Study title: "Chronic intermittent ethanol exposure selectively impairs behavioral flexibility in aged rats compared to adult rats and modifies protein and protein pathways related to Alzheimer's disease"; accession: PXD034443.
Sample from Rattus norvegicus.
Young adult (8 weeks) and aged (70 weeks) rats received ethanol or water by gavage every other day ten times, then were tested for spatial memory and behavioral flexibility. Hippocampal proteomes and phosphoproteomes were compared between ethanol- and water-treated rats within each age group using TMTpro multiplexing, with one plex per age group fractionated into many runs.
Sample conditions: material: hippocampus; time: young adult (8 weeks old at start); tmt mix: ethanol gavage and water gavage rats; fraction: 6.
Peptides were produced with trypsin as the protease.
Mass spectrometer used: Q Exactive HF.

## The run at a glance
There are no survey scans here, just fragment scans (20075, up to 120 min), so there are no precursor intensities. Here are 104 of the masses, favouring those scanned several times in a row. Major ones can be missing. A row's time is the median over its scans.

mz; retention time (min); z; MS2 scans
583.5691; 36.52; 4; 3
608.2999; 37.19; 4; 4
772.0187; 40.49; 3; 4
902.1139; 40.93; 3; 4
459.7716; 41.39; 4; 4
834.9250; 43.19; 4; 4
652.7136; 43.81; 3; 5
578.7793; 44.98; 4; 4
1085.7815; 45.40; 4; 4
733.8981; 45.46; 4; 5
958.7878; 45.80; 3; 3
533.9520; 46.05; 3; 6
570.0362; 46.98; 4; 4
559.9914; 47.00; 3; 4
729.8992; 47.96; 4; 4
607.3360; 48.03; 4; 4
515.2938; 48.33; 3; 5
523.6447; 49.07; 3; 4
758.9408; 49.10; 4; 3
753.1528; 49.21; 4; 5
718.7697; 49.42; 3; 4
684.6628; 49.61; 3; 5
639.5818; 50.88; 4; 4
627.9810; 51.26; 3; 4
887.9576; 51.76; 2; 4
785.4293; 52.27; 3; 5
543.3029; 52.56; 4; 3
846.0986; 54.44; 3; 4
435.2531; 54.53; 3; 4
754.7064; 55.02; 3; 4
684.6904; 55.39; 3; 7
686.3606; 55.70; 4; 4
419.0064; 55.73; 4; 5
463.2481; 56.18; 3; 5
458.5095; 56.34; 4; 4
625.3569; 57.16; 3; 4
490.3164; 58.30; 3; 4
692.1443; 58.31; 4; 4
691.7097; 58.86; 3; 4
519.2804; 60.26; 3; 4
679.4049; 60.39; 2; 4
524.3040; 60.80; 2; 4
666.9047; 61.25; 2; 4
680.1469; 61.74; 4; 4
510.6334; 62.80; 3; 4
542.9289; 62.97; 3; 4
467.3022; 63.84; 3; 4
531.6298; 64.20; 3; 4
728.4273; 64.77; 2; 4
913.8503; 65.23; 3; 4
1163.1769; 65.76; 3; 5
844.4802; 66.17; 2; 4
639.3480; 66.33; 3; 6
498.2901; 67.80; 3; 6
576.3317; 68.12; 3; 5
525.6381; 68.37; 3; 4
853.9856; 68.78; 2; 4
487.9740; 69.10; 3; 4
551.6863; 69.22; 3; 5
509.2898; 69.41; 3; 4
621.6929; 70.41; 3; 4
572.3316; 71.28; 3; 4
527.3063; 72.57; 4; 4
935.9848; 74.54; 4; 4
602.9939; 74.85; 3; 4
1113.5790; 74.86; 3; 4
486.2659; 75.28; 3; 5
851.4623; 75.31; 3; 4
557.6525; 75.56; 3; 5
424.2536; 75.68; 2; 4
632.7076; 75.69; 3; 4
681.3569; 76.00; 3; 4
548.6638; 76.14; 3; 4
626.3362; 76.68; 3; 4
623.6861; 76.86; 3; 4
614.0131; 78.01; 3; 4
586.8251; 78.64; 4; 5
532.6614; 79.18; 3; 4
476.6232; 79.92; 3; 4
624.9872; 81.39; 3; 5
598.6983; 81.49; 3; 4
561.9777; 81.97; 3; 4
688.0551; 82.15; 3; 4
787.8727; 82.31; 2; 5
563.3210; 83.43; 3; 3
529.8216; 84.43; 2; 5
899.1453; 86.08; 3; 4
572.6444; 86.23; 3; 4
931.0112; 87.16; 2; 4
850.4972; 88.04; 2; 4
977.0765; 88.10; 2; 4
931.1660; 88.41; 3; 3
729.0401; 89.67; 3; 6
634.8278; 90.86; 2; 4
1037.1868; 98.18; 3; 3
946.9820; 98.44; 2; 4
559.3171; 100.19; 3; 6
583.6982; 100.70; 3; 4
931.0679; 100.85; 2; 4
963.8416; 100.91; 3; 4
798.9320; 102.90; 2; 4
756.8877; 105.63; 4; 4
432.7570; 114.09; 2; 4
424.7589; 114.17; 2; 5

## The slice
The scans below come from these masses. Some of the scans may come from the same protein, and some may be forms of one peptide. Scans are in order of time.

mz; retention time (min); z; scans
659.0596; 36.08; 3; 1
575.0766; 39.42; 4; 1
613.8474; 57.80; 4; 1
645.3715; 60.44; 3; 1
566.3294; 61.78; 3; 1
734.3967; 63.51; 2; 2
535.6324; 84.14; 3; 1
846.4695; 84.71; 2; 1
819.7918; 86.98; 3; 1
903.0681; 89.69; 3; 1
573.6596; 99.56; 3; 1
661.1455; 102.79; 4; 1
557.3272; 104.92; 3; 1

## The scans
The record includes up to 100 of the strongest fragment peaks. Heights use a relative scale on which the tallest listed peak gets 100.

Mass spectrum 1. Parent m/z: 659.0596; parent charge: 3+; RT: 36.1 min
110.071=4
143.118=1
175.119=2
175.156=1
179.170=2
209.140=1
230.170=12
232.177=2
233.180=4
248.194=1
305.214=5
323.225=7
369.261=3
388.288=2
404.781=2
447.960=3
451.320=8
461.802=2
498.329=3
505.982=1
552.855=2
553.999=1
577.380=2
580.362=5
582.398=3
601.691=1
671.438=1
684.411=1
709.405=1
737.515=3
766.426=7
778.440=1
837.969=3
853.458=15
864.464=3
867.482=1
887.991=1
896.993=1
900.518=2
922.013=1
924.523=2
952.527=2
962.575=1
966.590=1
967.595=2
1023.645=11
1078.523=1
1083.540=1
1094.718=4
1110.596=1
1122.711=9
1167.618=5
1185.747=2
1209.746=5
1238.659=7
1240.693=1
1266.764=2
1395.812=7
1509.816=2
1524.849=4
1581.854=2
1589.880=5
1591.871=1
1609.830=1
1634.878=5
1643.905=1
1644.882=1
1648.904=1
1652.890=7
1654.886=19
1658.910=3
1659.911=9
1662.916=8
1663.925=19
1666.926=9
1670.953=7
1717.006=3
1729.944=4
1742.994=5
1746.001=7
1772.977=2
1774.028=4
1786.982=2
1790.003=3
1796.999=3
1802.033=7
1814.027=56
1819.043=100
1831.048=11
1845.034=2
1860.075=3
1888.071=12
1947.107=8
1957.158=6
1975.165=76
Possible identities:
- [TMTpro]-K[TMTpro]AGGTVSGEEK[TMTpro] (prob. 99%)
Source protein: Acylamino-acid-releasing enzyme (Apeh, P13676)
Annotated peaks:
- whole tag, 305.214
- b1++, 369.261
- b2++, 404.781
- y1, 451.320
- b4++, 461.802
- b6-H2O++, 552.855
- y2, 580.362
- y3, 709.405
- b1, 737.515
- y4, 766.426
- y5, 853.458
- y6, 952.527
- b5, 1023.645
- a6, 1094.718
- y8, 1110.596
- b6, 1122.711
- y9, 1167.618
- b7, 1209.746
- y10, 1238.659
- b8, 1266.764
- b9, 1395.812
- b10, 1524.849
- precursor, 1975.165

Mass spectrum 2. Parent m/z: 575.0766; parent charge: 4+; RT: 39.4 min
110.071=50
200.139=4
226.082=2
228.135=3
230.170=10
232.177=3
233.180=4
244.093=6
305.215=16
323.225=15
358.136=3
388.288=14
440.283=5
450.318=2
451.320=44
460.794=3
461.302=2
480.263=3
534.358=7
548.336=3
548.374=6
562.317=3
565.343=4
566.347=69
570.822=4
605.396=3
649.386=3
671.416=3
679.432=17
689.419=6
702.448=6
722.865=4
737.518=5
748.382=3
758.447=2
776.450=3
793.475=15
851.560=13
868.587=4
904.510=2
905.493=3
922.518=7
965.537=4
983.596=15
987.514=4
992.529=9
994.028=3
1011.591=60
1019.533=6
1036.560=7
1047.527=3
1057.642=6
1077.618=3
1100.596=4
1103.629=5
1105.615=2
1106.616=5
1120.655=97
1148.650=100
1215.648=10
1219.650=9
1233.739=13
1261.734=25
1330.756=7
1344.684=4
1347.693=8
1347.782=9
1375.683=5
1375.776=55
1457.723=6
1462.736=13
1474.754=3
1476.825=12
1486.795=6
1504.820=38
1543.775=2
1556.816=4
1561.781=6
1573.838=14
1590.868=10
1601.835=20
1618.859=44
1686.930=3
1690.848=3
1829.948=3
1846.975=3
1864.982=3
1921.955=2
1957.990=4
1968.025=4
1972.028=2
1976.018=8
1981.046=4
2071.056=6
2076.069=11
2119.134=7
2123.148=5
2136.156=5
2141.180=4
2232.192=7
Possible identities:
- [TMTpro]-K[TMTpro]NC[Carbamidomethyl]HLNENIDK[TMTpro] (prob. 99%)
Source protein: Isopentenyl-diphosphate Delta-isomerase 1 (Idi1, O35760)
Annotated peaks:
- imm. H, 110.071
- internal-LN-CO, 200.139
- internal-NE-H2O, 226.082
- internal-LN, 228.135
- internal-NE, 244.093
- whole tag, 305.215
- internal-NEN, 358.136
- y1, 451.320
- y2-H2O, 548.336
- y2, 566.347
- precursor-NH3++++, 570.822
- y3, 679.432
- b1, 737.518
- y4-NH3, 776.450
- y4, 793.475
- b2, 851.560
- y5-H2O, 904.510
- y5-NH3, 905.493
- y5, 922.518
- a3, 983.596
- b3, 1011.591
- y6-NH3, 1019.533
- y6, 1036.560
- a4, 1120.655
- b4, 1148.650
- a5, 1233.739
- b5, 1261.734
- a6, 1347.782
- b6, 1375.776
- a7, 1476.825
- b7, 1504.820
- a8, 1590.868
- b8-NH3, 1601.835
- b8, 1618.859
- b10-NH3, 1829.948
- b10, 1846.975

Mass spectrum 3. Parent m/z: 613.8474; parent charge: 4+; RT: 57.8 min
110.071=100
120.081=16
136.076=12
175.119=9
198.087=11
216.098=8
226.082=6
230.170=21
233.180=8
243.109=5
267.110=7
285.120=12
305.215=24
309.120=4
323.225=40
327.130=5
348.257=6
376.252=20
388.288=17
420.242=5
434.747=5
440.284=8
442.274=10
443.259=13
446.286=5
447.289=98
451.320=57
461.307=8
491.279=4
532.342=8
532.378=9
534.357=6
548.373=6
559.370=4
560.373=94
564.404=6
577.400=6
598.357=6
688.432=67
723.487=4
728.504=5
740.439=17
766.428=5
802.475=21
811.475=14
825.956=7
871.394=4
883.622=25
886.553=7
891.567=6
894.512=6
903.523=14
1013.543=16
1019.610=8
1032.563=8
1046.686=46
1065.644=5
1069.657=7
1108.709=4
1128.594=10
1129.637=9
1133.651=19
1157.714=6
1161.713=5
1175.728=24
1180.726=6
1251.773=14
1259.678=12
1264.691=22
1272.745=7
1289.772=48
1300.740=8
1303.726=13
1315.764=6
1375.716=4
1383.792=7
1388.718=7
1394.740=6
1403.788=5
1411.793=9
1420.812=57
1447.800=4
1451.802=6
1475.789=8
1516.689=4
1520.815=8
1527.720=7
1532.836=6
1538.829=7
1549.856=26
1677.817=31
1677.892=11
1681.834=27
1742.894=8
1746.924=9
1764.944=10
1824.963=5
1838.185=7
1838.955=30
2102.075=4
Possible identities:
- [TMTpro]-AALQNTEMNEYK[TMTpro]K[TMTpro] (prob. 99%)
Source protein: Utrophin (Utrn, G3V7L1)
Annotated peaks:
- imm. Y, 136.076
- internal-NT-H2O, 198.087
- internal-NT, 216.098
- internal-QN, 243.109
- whole tag, 305.215
- a1, 348.257
- b1, 376.252
- b2, 447.289
- y1, 451.320
- a3, 532.378
- b3, 560.373
- b4, 688.432
- y7-H2O++, 766.428
- b5, 802.475
- y8++, 825.956
- y2, 883.622
- b6, 903.523
- b7, 1032.563
- y3, 1046.686
- y4-H2O, 1157.714
- y4, 1175.728
- y5-NH3, 1272.745
- y5, 1289.772
- y6-NH3, 1403.788
- y6, 1420.812
- y7-NH3, 1532.836
- y7, 1549.856
- y9-H2O, 1746.924
- y9, 1764.944

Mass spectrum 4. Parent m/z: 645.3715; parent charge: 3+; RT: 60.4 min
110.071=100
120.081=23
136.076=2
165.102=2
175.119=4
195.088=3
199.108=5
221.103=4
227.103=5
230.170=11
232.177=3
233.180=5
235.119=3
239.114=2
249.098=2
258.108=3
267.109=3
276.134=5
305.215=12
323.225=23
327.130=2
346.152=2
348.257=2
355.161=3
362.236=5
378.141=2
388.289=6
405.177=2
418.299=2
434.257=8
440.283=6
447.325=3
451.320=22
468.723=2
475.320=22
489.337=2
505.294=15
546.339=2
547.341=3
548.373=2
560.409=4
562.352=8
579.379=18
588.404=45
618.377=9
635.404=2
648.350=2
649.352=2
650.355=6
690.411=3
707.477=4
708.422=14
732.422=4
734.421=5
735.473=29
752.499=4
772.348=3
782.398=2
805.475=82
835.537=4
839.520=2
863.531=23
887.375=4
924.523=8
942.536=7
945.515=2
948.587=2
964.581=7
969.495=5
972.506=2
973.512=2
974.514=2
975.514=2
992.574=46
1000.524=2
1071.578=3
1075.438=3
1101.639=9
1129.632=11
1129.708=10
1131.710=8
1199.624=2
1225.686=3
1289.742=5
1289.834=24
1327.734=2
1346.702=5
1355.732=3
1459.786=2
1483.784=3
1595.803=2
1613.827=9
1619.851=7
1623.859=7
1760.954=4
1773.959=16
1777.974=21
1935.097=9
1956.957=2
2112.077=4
Possible identities:
- [TMTpro]-GLIFQEHPEQK[TMTpro] (prob. 99%)
Source protein: Erythrocyte membrane protein band 4.1-like 2 (Epb41l2, A0A0G2K162)
Annotated peaks:
- imm. H, 110.071
- imm. F, 120.081
- internal-PE-CO, 199.108
- internal-PE, 227.103
- internal-HP, 235.119
- internal-EH-CO, 239.114
- internal-EH-H2O, 249.098
- internal-QE, 258.108
- internal-EH, 267.109
- internal-FQ, 276.134
- whole tag, 305.215
- internal-PEQ, 355.161
- b1, 362.236
- internal-FQE, 405.177
- a2, 447.325
- y1, 451.320
- b2, 475.320
- a3, 560.409
- y2-NH3, 562.352
- y2, 579.379
- b3, 588.404
- y3-H2O, 690.411
- a4, 707.477
- y3, 708.422
- b4, 735.473
- y4, 805.475
- a5, 835.537
- b5, 863.531
- y5-H2O, 924.523
- y5, 942.536
- a6, 964.581
- b6, 992.574
- y6, 1071.578
- a7, 1101.639
- b7, 1129.632
- a9, 1327.734
- y8, 1346.702
- b9, 1355.732
- y9, 1459.786
- b10, 1483.784

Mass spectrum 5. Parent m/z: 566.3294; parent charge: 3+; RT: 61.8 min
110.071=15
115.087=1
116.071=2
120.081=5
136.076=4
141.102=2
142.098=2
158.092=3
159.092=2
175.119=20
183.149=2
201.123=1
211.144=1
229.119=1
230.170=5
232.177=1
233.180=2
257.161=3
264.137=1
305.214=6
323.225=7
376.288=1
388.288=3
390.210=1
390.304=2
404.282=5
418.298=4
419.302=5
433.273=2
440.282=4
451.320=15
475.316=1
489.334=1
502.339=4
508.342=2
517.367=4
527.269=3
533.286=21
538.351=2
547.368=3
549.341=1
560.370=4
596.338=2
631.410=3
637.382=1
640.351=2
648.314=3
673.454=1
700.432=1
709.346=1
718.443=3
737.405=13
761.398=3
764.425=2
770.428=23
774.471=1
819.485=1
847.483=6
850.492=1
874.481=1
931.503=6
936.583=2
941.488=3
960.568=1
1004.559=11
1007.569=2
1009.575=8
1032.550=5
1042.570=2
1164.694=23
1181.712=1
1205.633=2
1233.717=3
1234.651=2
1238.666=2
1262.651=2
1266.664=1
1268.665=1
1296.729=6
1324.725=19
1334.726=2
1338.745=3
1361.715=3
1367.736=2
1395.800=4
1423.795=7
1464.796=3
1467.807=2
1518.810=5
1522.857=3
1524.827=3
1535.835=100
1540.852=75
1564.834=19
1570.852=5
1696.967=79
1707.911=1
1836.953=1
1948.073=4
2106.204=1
Possible identities:
- [TMTpro]-VLNSELPIHTNR (prob. 90%)
Source protein: tRNA (carboxymethyluridine(34)-5-O)-methyltransferase (Alkbh8, A0ABK0LFY7)
Annotated peaks:
- imm. H, 110.071
- y1-NH3, 158.092
- y1, 175.119
- y4++, 264.137
- whole tag, 305.214
- a1, 376.288
- y3, 390.210
- b1, 404.282
- b2, 517.367
- y4, 527.269
- b3, 631.410
- y5, 640.351
- b4-H2O, 700.432
- b4, 718.443
- y6, 737.405
- a5, 819.485
- b5, 847.483
- y7, 850.492
- b6, 960.568
- b11, 1522.857
- precursor, 1696.967

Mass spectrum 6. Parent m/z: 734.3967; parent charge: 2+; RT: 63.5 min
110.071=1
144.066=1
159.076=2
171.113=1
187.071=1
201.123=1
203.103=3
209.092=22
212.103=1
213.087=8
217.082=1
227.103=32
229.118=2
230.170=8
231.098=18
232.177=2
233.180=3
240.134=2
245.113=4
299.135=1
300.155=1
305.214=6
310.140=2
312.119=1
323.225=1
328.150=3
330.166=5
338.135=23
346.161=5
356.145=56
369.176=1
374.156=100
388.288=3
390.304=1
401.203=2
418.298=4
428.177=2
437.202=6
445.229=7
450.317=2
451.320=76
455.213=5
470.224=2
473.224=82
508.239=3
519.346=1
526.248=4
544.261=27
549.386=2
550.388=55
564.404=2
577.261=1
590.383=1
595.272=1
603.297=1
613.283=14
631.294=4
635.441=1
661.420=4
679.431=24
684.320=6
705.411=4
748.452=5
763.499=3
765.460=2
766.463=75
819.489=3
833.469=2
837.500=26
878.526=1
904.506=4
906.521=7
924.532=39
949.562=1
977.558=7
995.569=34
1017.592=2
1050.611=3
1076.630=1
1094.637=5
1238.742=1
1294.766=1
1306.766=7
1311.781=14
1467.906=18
Possible identities:
- [Acetyl]-TTEVASASEVK[TMTpro] (prob. 99%)
Source protein: Erythrocyte membrane protein band 4.1-like 2 (Epb41l2, A0A0G2K162)
Annotated peaks:
- b1, 144.066
- internal-AS, 159.076
- internal-VA, 171.113
- internal-EV-CO, 201.123
- internal-TE-CO, 203.103
- internal-TE-H2O, 213.087
- internal-SE, 217.082
- b2-H2O, 227.103
- internal-EV, 229.118
- internal-TE, 231.098
- b2, 245.113
- internal-EVA, 300.155
- whole tag, 305.214
- internal-TEV, 330.166
- a3, 346.161
- b3-H2O, 356.145
- b3, 374.156
- internal-TEVA, 401.203
- a4, 445.229
- y1, 451.320
- b4-H2O, 455.213
- b4, 473.224
- b5-H2O, 526.248
- b5, 544.261
- y2, 550.388
- a6, 603.297
- b6-H2O, 613.283
- b6, 631.294
- y3-H2O, 661.420
- y3, 679.431
- b7-H2O, 684.320
- y4-H2O, 748.452
- y4, 766.463
- y5-H2O, 819.489
- y5, 837.500
- y6-H2O, 906.521
- y6, 924.532
- y7-H2O, 977.558
- y7, 995.569
- y8-H2O, 1076.630
- y8, 1094.637
Likely also present: [TMTpro]-ITADQALK[TMTpro] [z=2] - b2 519.346, y2 564.404, b3 590.383, y3 635.441, b4 705.411, y4 763.499, b5 833.469, y5 878.526, b6 904.506, y6 949.562, b7 1017.592, y7 1050.611

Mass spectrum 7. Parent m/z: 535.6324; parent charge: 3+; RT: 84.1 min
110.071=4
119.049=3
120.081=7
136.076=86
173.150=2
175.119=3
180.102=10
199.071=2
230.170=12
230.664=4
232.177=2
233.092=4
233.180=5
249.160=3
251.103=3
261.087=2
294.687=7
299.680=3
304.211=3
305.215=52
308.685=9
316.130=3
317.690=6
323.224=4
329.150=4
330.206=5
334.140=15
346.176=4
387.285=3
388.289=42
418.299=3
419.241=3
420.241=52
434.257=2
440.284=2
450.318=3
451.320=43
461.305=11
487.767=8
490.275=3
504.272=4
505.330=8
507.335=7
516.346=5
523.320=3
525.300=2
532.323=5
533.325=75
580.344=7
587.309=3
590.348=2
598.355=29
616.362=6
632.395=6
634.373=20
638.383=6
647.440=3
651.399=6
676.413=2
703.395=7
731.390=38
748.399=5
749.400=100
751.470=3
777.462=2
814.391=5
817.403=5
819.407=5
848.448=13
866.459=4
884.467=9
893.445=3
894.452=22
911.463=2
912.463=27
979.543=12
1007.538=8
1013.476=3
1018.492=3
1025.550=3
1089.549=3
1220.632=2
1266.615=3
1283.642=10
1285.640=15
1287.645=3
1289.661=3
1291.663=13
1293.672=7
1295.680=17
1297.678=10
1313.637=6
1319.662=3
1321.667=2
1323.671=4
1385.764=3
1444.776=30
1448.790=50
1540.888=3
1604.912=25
Possible identities: no reliable match

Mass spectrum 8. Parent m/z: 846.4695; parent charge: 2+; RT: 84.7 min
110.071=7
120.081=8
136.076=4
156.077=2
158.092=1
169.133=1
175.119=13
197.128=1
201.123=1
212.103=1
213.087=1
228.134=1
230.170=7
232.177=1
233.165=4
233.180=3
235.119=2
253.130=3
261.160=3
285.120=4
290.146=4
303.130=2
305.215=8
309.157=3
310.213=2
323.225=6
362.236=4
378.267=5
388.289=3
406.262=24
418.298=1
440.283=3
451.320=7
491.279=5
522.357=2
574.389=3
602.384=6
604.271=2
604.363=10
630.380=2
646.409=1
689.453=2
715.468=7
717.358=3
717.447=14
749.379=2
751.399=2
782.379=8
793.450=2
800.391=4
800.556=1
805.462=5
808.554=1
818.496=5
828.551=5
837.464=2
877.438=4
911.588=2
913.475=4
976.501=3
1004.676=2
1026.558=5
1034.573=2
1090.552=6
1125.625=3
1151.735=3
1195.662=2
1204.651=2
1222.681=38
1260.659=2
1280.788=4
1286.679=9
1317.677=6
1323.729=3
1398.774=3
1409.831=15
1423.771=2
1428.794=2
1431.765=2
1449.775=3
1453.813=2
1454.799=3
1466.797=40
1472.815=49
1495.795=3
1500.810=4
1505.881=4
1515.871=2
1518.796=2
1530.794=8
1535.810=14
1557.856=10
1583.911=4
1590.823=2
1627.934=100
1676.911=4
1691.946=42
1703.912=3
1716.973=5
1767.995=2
Possible identities:
- [TMTpro]-TPVLLM[Oxidation]LGQEDR (prob. 90%)
Source protein: Acylamino-acid-releasing enzyme (Apeh, P13676)
Annotated peaks:
- y1-NH3, 158.092
- y1, 175.119
- y2, 290.146
- whole tag, 305.215
- a1, 378.267
- b1, 406.262
- a3, 574.389
- b3, 602.384
- y5, 604.271
- b4, 715.468
- y6, 717.358
- y7-CH4SO, 800.391
- a5, 800.556
- b5, 828.551
- precursor-H2O++, 837.464
- b6-CH4SO, 911.588
- y8-CH4SO, 913.475
- y9-CH4SO, 1026.558
- y9, 1090.552
- y10-CH4SO, 1125.625
- y11-CH4SO, 1222.681
- y11, 1286.679

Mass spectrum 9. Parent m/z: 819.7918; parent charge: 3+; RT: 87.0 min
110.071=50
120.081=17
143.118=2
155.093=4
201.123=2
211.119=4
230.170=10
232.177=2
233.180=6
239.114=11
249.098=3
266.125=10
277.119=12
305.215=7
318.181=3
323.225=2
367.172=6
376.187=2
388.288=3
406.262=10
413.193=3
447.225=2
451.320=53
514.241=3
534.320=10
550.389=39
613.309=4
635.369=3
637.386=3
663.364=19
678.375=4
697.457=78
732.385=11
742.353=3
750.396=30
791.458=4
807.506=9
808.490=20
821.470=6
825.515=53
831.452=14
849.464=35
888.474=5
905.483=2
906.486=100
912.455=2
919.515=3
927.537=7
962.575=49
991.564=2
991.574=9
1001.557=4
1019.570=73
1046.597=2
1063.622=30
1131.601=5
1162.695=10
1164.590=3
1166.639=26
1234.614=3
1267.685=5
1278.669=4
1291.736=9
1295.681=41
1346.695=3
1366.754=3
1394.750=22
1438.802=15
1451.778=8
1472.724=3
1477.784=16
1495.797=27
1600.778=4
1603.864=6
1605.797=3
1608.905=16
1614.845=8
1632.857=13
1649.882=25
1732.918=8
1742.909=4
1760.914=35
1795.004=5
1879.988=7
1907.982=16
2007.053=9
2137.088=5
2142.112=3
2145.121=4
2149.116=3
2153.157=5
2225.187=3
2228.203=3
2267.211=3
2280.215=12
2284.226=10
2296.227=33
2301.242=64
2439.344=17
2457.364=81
Possible identities:
- [TMTpro]-TQESVGIFEVTHQFVK[TMTpro] (prob. 99%)
Source protein: CXXC motif containing zinc binding protein (Czib, Q498R7)
Annotated peaks:
- imm. H, 110.071
- imm. F, 120.081
- internal-VT, 201.123
- internal-TH-CO, 211.119
- internal-TH, 239.114
- internal-HQ, 266.125
- internal-FE, 277.119
- whole tag, 305.215
- internal-GIF, 318.181
- internal-THQ, 367.172
- internal-FEV, 376.187
- b1, 406.262
- internal-HQF, 413.193
- internal-GIFE, 447.225
- y1, 451.320
- internal-THQF, 514.241
- b2, 534.320
- y2, 550.389
- a3, 635.369
- b3, 663.364
- y3, 697.457
- b4-H2O, 732.385
- b4, 750.396
- y4-H2O, 807.506
- y4-NH3, 808.490
- a5, 821.470
- y4, 825.515
- b5-H2O, 831.452
- b5, 849.464
- b6-H2O, 888.474
- b6, 906.486
- y5, 962.575
- a7, 991.574
- b7-H2O, 1001.557
- b7, 1019.570
- y6-NH3, 1046.597
- y6, 1063.622
- y7, 1162.695
- b8, 1166.639
- a9, 1267.685
- y8, 1291.736
- b9, 1295.681
- a10, 1366.754
- b10, 1394.750
- y9, 1438.802
- b11-H2O, 1477.784
- b11, 1495.797
- y11, 1608.905
- b12-H2O, 1614.845
- b12, 1632.857
- a13, 1732.918
- b13-H2O, 1742.909
- b13, 1760.914
- y13, 1795.004
- a14, 1879.988
- b14, 1907.982
- b15, 2007.053
- precursor, 2457.364

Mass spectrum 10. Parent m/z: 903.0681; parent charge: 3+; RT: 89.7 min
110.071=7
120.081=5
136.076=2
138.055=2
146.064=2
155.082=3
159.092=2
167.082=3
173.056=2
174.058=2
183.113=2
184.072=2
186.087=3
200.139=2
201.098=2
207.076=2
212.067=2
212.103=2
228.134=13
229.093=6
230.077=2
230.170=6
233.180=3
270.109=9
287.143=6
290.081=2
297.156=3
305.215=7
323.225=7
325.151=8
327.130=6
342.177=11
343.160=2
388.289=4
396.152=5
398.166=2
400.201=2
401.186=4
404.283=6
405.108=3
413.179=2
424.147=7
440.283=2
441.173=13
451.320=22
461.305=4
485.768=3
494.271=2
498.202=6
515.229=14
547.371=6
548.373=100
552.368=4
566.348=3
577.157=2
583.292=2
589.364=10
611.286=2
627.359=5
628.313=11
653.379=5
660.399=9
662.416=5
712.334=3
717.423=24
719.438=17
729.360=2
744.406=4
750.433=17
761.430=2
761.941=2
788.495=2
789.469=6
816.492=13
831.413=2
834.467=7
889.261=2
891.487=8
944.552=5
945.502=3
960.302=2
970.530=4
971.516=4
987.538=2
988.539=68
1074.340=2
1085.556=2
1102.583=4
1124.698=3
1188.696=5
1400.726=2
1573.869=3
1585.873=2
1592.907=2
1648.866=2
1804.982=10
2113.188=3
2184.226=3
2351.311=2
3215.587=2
Possible identities:
- [Acetyl]-MLNNLTDC[Carbamidomethyl]EDGDGGANPGDGNPK[TMTpro] (prob. 99%)
Source protein: Isoform 2 of Solute carrier family 12 member 5 (Slc12a5, Q63633-2) (or a close relative)
Annotated peaks:
- a1, 146.064
- internal-PG, 155.082
- internal-DG, 173.056
- b1, 174.058
- internal-AN, 186.087
- internal-LN-CO, 200.139
- internal-NN-CO, 201.098
- internal-NP, 212.103
- internal-LN, 228.134
- internal-NN, 229.093
- internal-GDG, 230.077
- internal-PGD, 270.109
- b2, 287.143
- internal-C[Carbamidomethyl]E, 290.081
- whole tag, 305.215
- internal-PGDG, 327.130
- internal-LNN, 342.177
- b3, 401.186
- internal-DC[Carbamidomethyl]E, 405.108
- internal-PGDGN, 441.173
- y1, 451.320
- y7-H2O++, 485.768
- b4-NH3, 498.202
- b4, 515.229
- y2, 548.373
- b5-NH3, 611.286
- b5, 628.313
- y3, 662.416
- b6-NH3, 712.334
- y4, 719.438
- b6, 729.360
- y5, 834.467
- y6, 891.487
- y7-H2O, 970.530
- y7-NH3, 971.516
- y7, 988.539
- y8-NH3, 1085.556
- y8, 1102.583

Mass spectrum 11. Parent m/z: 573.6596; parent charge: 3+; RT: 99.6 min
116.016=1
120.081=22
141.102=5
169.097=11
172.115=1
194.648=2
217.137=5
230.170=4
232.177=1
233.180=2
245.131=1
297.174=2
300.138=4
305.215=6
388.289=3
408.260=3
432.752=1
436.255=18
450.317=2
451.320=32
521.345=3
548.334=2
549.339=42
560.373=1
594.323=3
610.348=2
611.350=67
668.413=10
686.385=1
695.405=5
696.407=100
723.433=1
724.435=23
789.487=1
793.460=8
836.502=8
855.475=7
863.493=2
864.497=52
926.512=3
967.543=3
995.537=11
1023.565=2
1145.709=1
Possible identities:
- [TMTpro]-MLFPAMLC[Carbamidomethyl]K[TMTpro] (prob. 99%)
Source protein: Acylamino-acid-releasing enzyme (Apeh, P13676)
Annotated peaks:
- imm. F, 120.081
- internal-PA-CO, 141.102
- internal-PA, 169.097
- internal-ML-CO, 217.137
- internal-ML, 245.131
- internal-PAM, 300.138
- whole tag, 305.215
- a1, 408.260
- b1, 436.255
- y1, 451.320
- a2, 521.345
- b2, 549.339
- y2-NH3, 594.323
- y2, 611.350
- a3, 668.413
- b3, 696.407
- y3, 724.435
- b4, 793.460
- a5, 836.502
- y4, 855.475
- b5, 864.497
- y5, 926.512
- a6, 967.543
- b6, 995.537
- y6, 1023.565

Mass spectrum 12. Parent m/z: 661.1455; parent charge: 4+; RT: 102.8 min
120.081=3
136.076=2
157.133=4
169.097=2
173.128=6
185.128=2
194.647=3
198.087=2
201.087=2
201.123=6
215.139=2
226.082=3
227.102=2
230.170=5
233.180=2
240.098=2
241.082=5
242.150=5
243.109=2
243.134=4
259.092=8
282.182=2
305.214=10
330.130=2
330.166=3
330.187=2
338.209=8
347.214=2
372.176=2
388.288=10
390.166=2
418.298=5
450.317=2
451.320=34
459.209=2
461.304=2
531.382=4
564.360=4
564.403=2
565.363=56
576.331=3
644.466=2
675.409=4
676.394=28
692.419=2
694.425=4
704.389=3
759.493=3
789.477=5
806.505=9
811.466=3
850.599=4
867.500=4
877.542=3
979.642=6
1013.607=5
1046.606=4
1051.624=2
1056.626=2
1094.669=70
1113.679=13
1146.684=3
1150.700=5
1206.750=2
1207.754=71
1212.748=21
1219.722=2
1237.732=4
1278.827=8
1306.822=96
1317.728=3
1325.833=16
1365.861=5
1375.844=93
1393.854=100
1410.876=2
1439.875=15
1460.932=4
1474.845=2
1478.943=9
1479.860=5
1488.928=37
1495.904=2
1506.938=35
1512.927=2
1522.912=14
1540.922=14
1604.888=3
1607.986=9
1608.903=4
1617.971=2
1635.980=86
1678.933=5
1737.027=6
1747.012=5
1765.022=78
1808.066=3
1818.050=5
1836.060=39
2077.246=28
Possible identities:
- [TMTpro]-LK[TMTpro]EDLVSLEEALQNK[TMTpro] (prob. 99%)
Source protein: RB1-inducible coiled-coil protein 1 (Rb1cc1, D3ZHK4)
Annotated peaks:
- internal-AL-CO, 157.133
- internal-SL-CO, 173.128
- internal-AL, 185.128
- internal-EA, 201.087
- internal-SL, 201.123
- internal-LE-CO, 215.139
- internal-EE-H2O, 241.082
- internal-LQ, 242.150
- internal-QN, 243.109
- internal-LE, 243.134
- internal-EE, 259.092
- whole tag, 305.214
- internal-EEA, 330.130
- internal-SLE, 330.166
- y3++, 347.214
- internal-LEE, 372.176
- b1, 418.298
- y1, 451.320
- internal-SLEE, 459.209
- y2, 565.363
- y3-H2O, 675.409
- y3-NH3, 676.394
- y4-NH3, 789.477
- y4, 806.505
- b2, 850.599
- y5, 877.542
- b3, 979.642
- b4, 1094.669
- b5, 1207.754
- a6, 1278.827
- b6, 1306.822
- y9-H2O, 1317.728
- a7, 1365.861
- b7-H2O, 1375.844
- b7, 1393.854
- a8, 1478.943
- b8-H2O, 1488.928
- b8, 1506.938
- a9, 1607.986
- b9-H2O, 1617.971
- b9, 1635.980
- a10, 1737.027
- b10-H2O, 1747.012
- b10, 1765.022
- a11, 1808.066
- b11-H2O, 1818.050
- b11, 1836.060

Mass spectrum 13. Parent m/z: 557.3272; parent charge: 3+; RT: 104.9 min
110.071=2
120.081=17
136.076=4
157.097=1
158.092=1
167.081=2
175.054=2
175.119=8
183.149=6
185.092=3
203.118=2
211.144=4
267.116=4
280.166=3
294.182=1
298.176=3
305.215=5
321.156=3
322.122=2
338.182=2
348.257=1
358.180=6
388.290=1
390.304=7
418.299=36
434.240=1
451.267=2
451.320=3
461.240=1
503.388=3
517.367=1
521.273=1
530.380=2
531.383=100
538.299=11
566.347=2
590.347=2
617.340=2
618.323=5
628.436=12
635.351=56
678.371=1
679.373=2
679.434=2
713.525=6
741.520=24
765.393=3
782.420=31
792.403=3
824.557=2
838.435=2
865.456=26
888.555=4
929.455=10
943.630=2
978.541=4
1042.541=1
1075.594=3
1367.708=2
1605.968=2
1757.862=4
Possible identities:
- [TMTpro]-ILPIM[Oxidation]FPSLYR (prob. 99%)
Source protein: Serine/threonine-protein phosphatase 2A 56 kDa regulatory subunit (Ppp2r5c, A0A8I6A0C3)
Annotated peaks:
- imm. F, 120.081
- imm. Y, 136.076
- internal-PS-CO, 157.097
- y1-NH3, 158.092
- internal-PS-H2O, 167.081
- y1, 175.119
- internal-LP-CO, 183.149
- internal-PS, 185.092
- internal-LP, 211.144
- internal-PSL-H2O, 280.166
- internal-PSL, 298.176
- whole tag, 305.215
- y2-NH3, 321.156
- y2, 338.182
- internal-PIM[Oxidation], 358.180
- a1, 390.304
- b1, 418.299
- y3-NH3, 434.240
- y3, 451.267
- internal-PSLY, 461.240
- a2, 503.388
- y4-NH3, 521.273
- b2, 531.383
- y4, 538.299
- y5-H2O, 617.340
- y5-NH3, 618.323
- b3, 628.436
- y5, 635.351
- a4, 713.525
- b4, 741.520
- y6-NH3, 765.393
- y6, 782.420
- b5-CH4SO, 824.557
- y7-CH4SO, 865.456
- b5, 888.555
- y7, 929.455
- y8-CH4SO, 978.541
- y8, 1042.541
- y9-CH4SO, 1075.594

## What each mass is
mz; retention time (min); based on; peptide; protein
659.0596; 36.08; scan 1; [TMTpro]-K[TMTpro]AGGTVSGEEK[TMTpro]; Apeh
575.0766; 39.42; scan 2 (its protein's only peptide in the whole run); [TMTpro]-K[TMTpro]NC[Carbamidomethyl]HLNENIDK[TMTpro]; Idi1 (rests on one peptide)
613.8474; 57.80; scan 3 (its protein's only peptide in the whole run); [TMTpro]-AALQNTEMNEYK[TMTpro]K[TMTpro]; Utrn (rests on one peptide)
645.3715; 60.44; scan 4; [TMTpro]-GLIFQEHPEQK[TMTpro]; Epb41l2
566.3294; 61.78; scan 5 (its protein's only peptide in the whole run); [TMTpro]-VLNSELPIHTNR; Alkbh8 (rests on one peptide)
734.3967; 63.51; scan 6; [Acetyl]-TTEVASASEVK[TMTpro]; Epb41l2
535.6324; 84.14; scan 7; unlabelled; -
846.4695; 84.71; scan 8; [TMTpro]-TPVLLM[Oxidation]LGQEDR; Apeh
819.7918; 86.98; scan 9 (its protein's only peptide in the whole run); [TMTpro]-TQESVGIFEVTHQFVK[TMTpro]; Czib (rests on one peptide)
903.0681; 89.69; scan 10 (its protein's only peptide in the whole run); [Acetyl]-MLNNLTDC[Carbamidomethyl]EDGDGGANPGDGNPK[TMTpro]; Slc12a5 (or a close relative) (rests on one peptide)
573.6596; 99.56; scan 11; [TMTpro]-MLFPAMLC[Carbamidomethyl]K[TMTpro]; Apeh
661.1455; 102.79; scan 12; [TMTpro]-LK[TMTpro]EDLVSLEEALQNK[TMTpro]; Rb1cc1
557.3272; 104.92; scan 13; [TMTpro]-ILPIM[Oxidation]FPSLYR; Ppp2r5c

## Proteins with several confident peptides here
- Scans 1, 8 and 11: 3 peptides of Acylamino-acid-releasing enzyme (Apeh, P13676). These scans cover residues 108-118, 519-527 and 665-676 of its 732 residues.
- Scans 4 and 6: 2 peptides of Erythrocyte membrane protein band 4.1-like 2 (Epb41l2, A0A0G2K162). These scans cover residues 2-12 and 255-265 of its 1048 residues.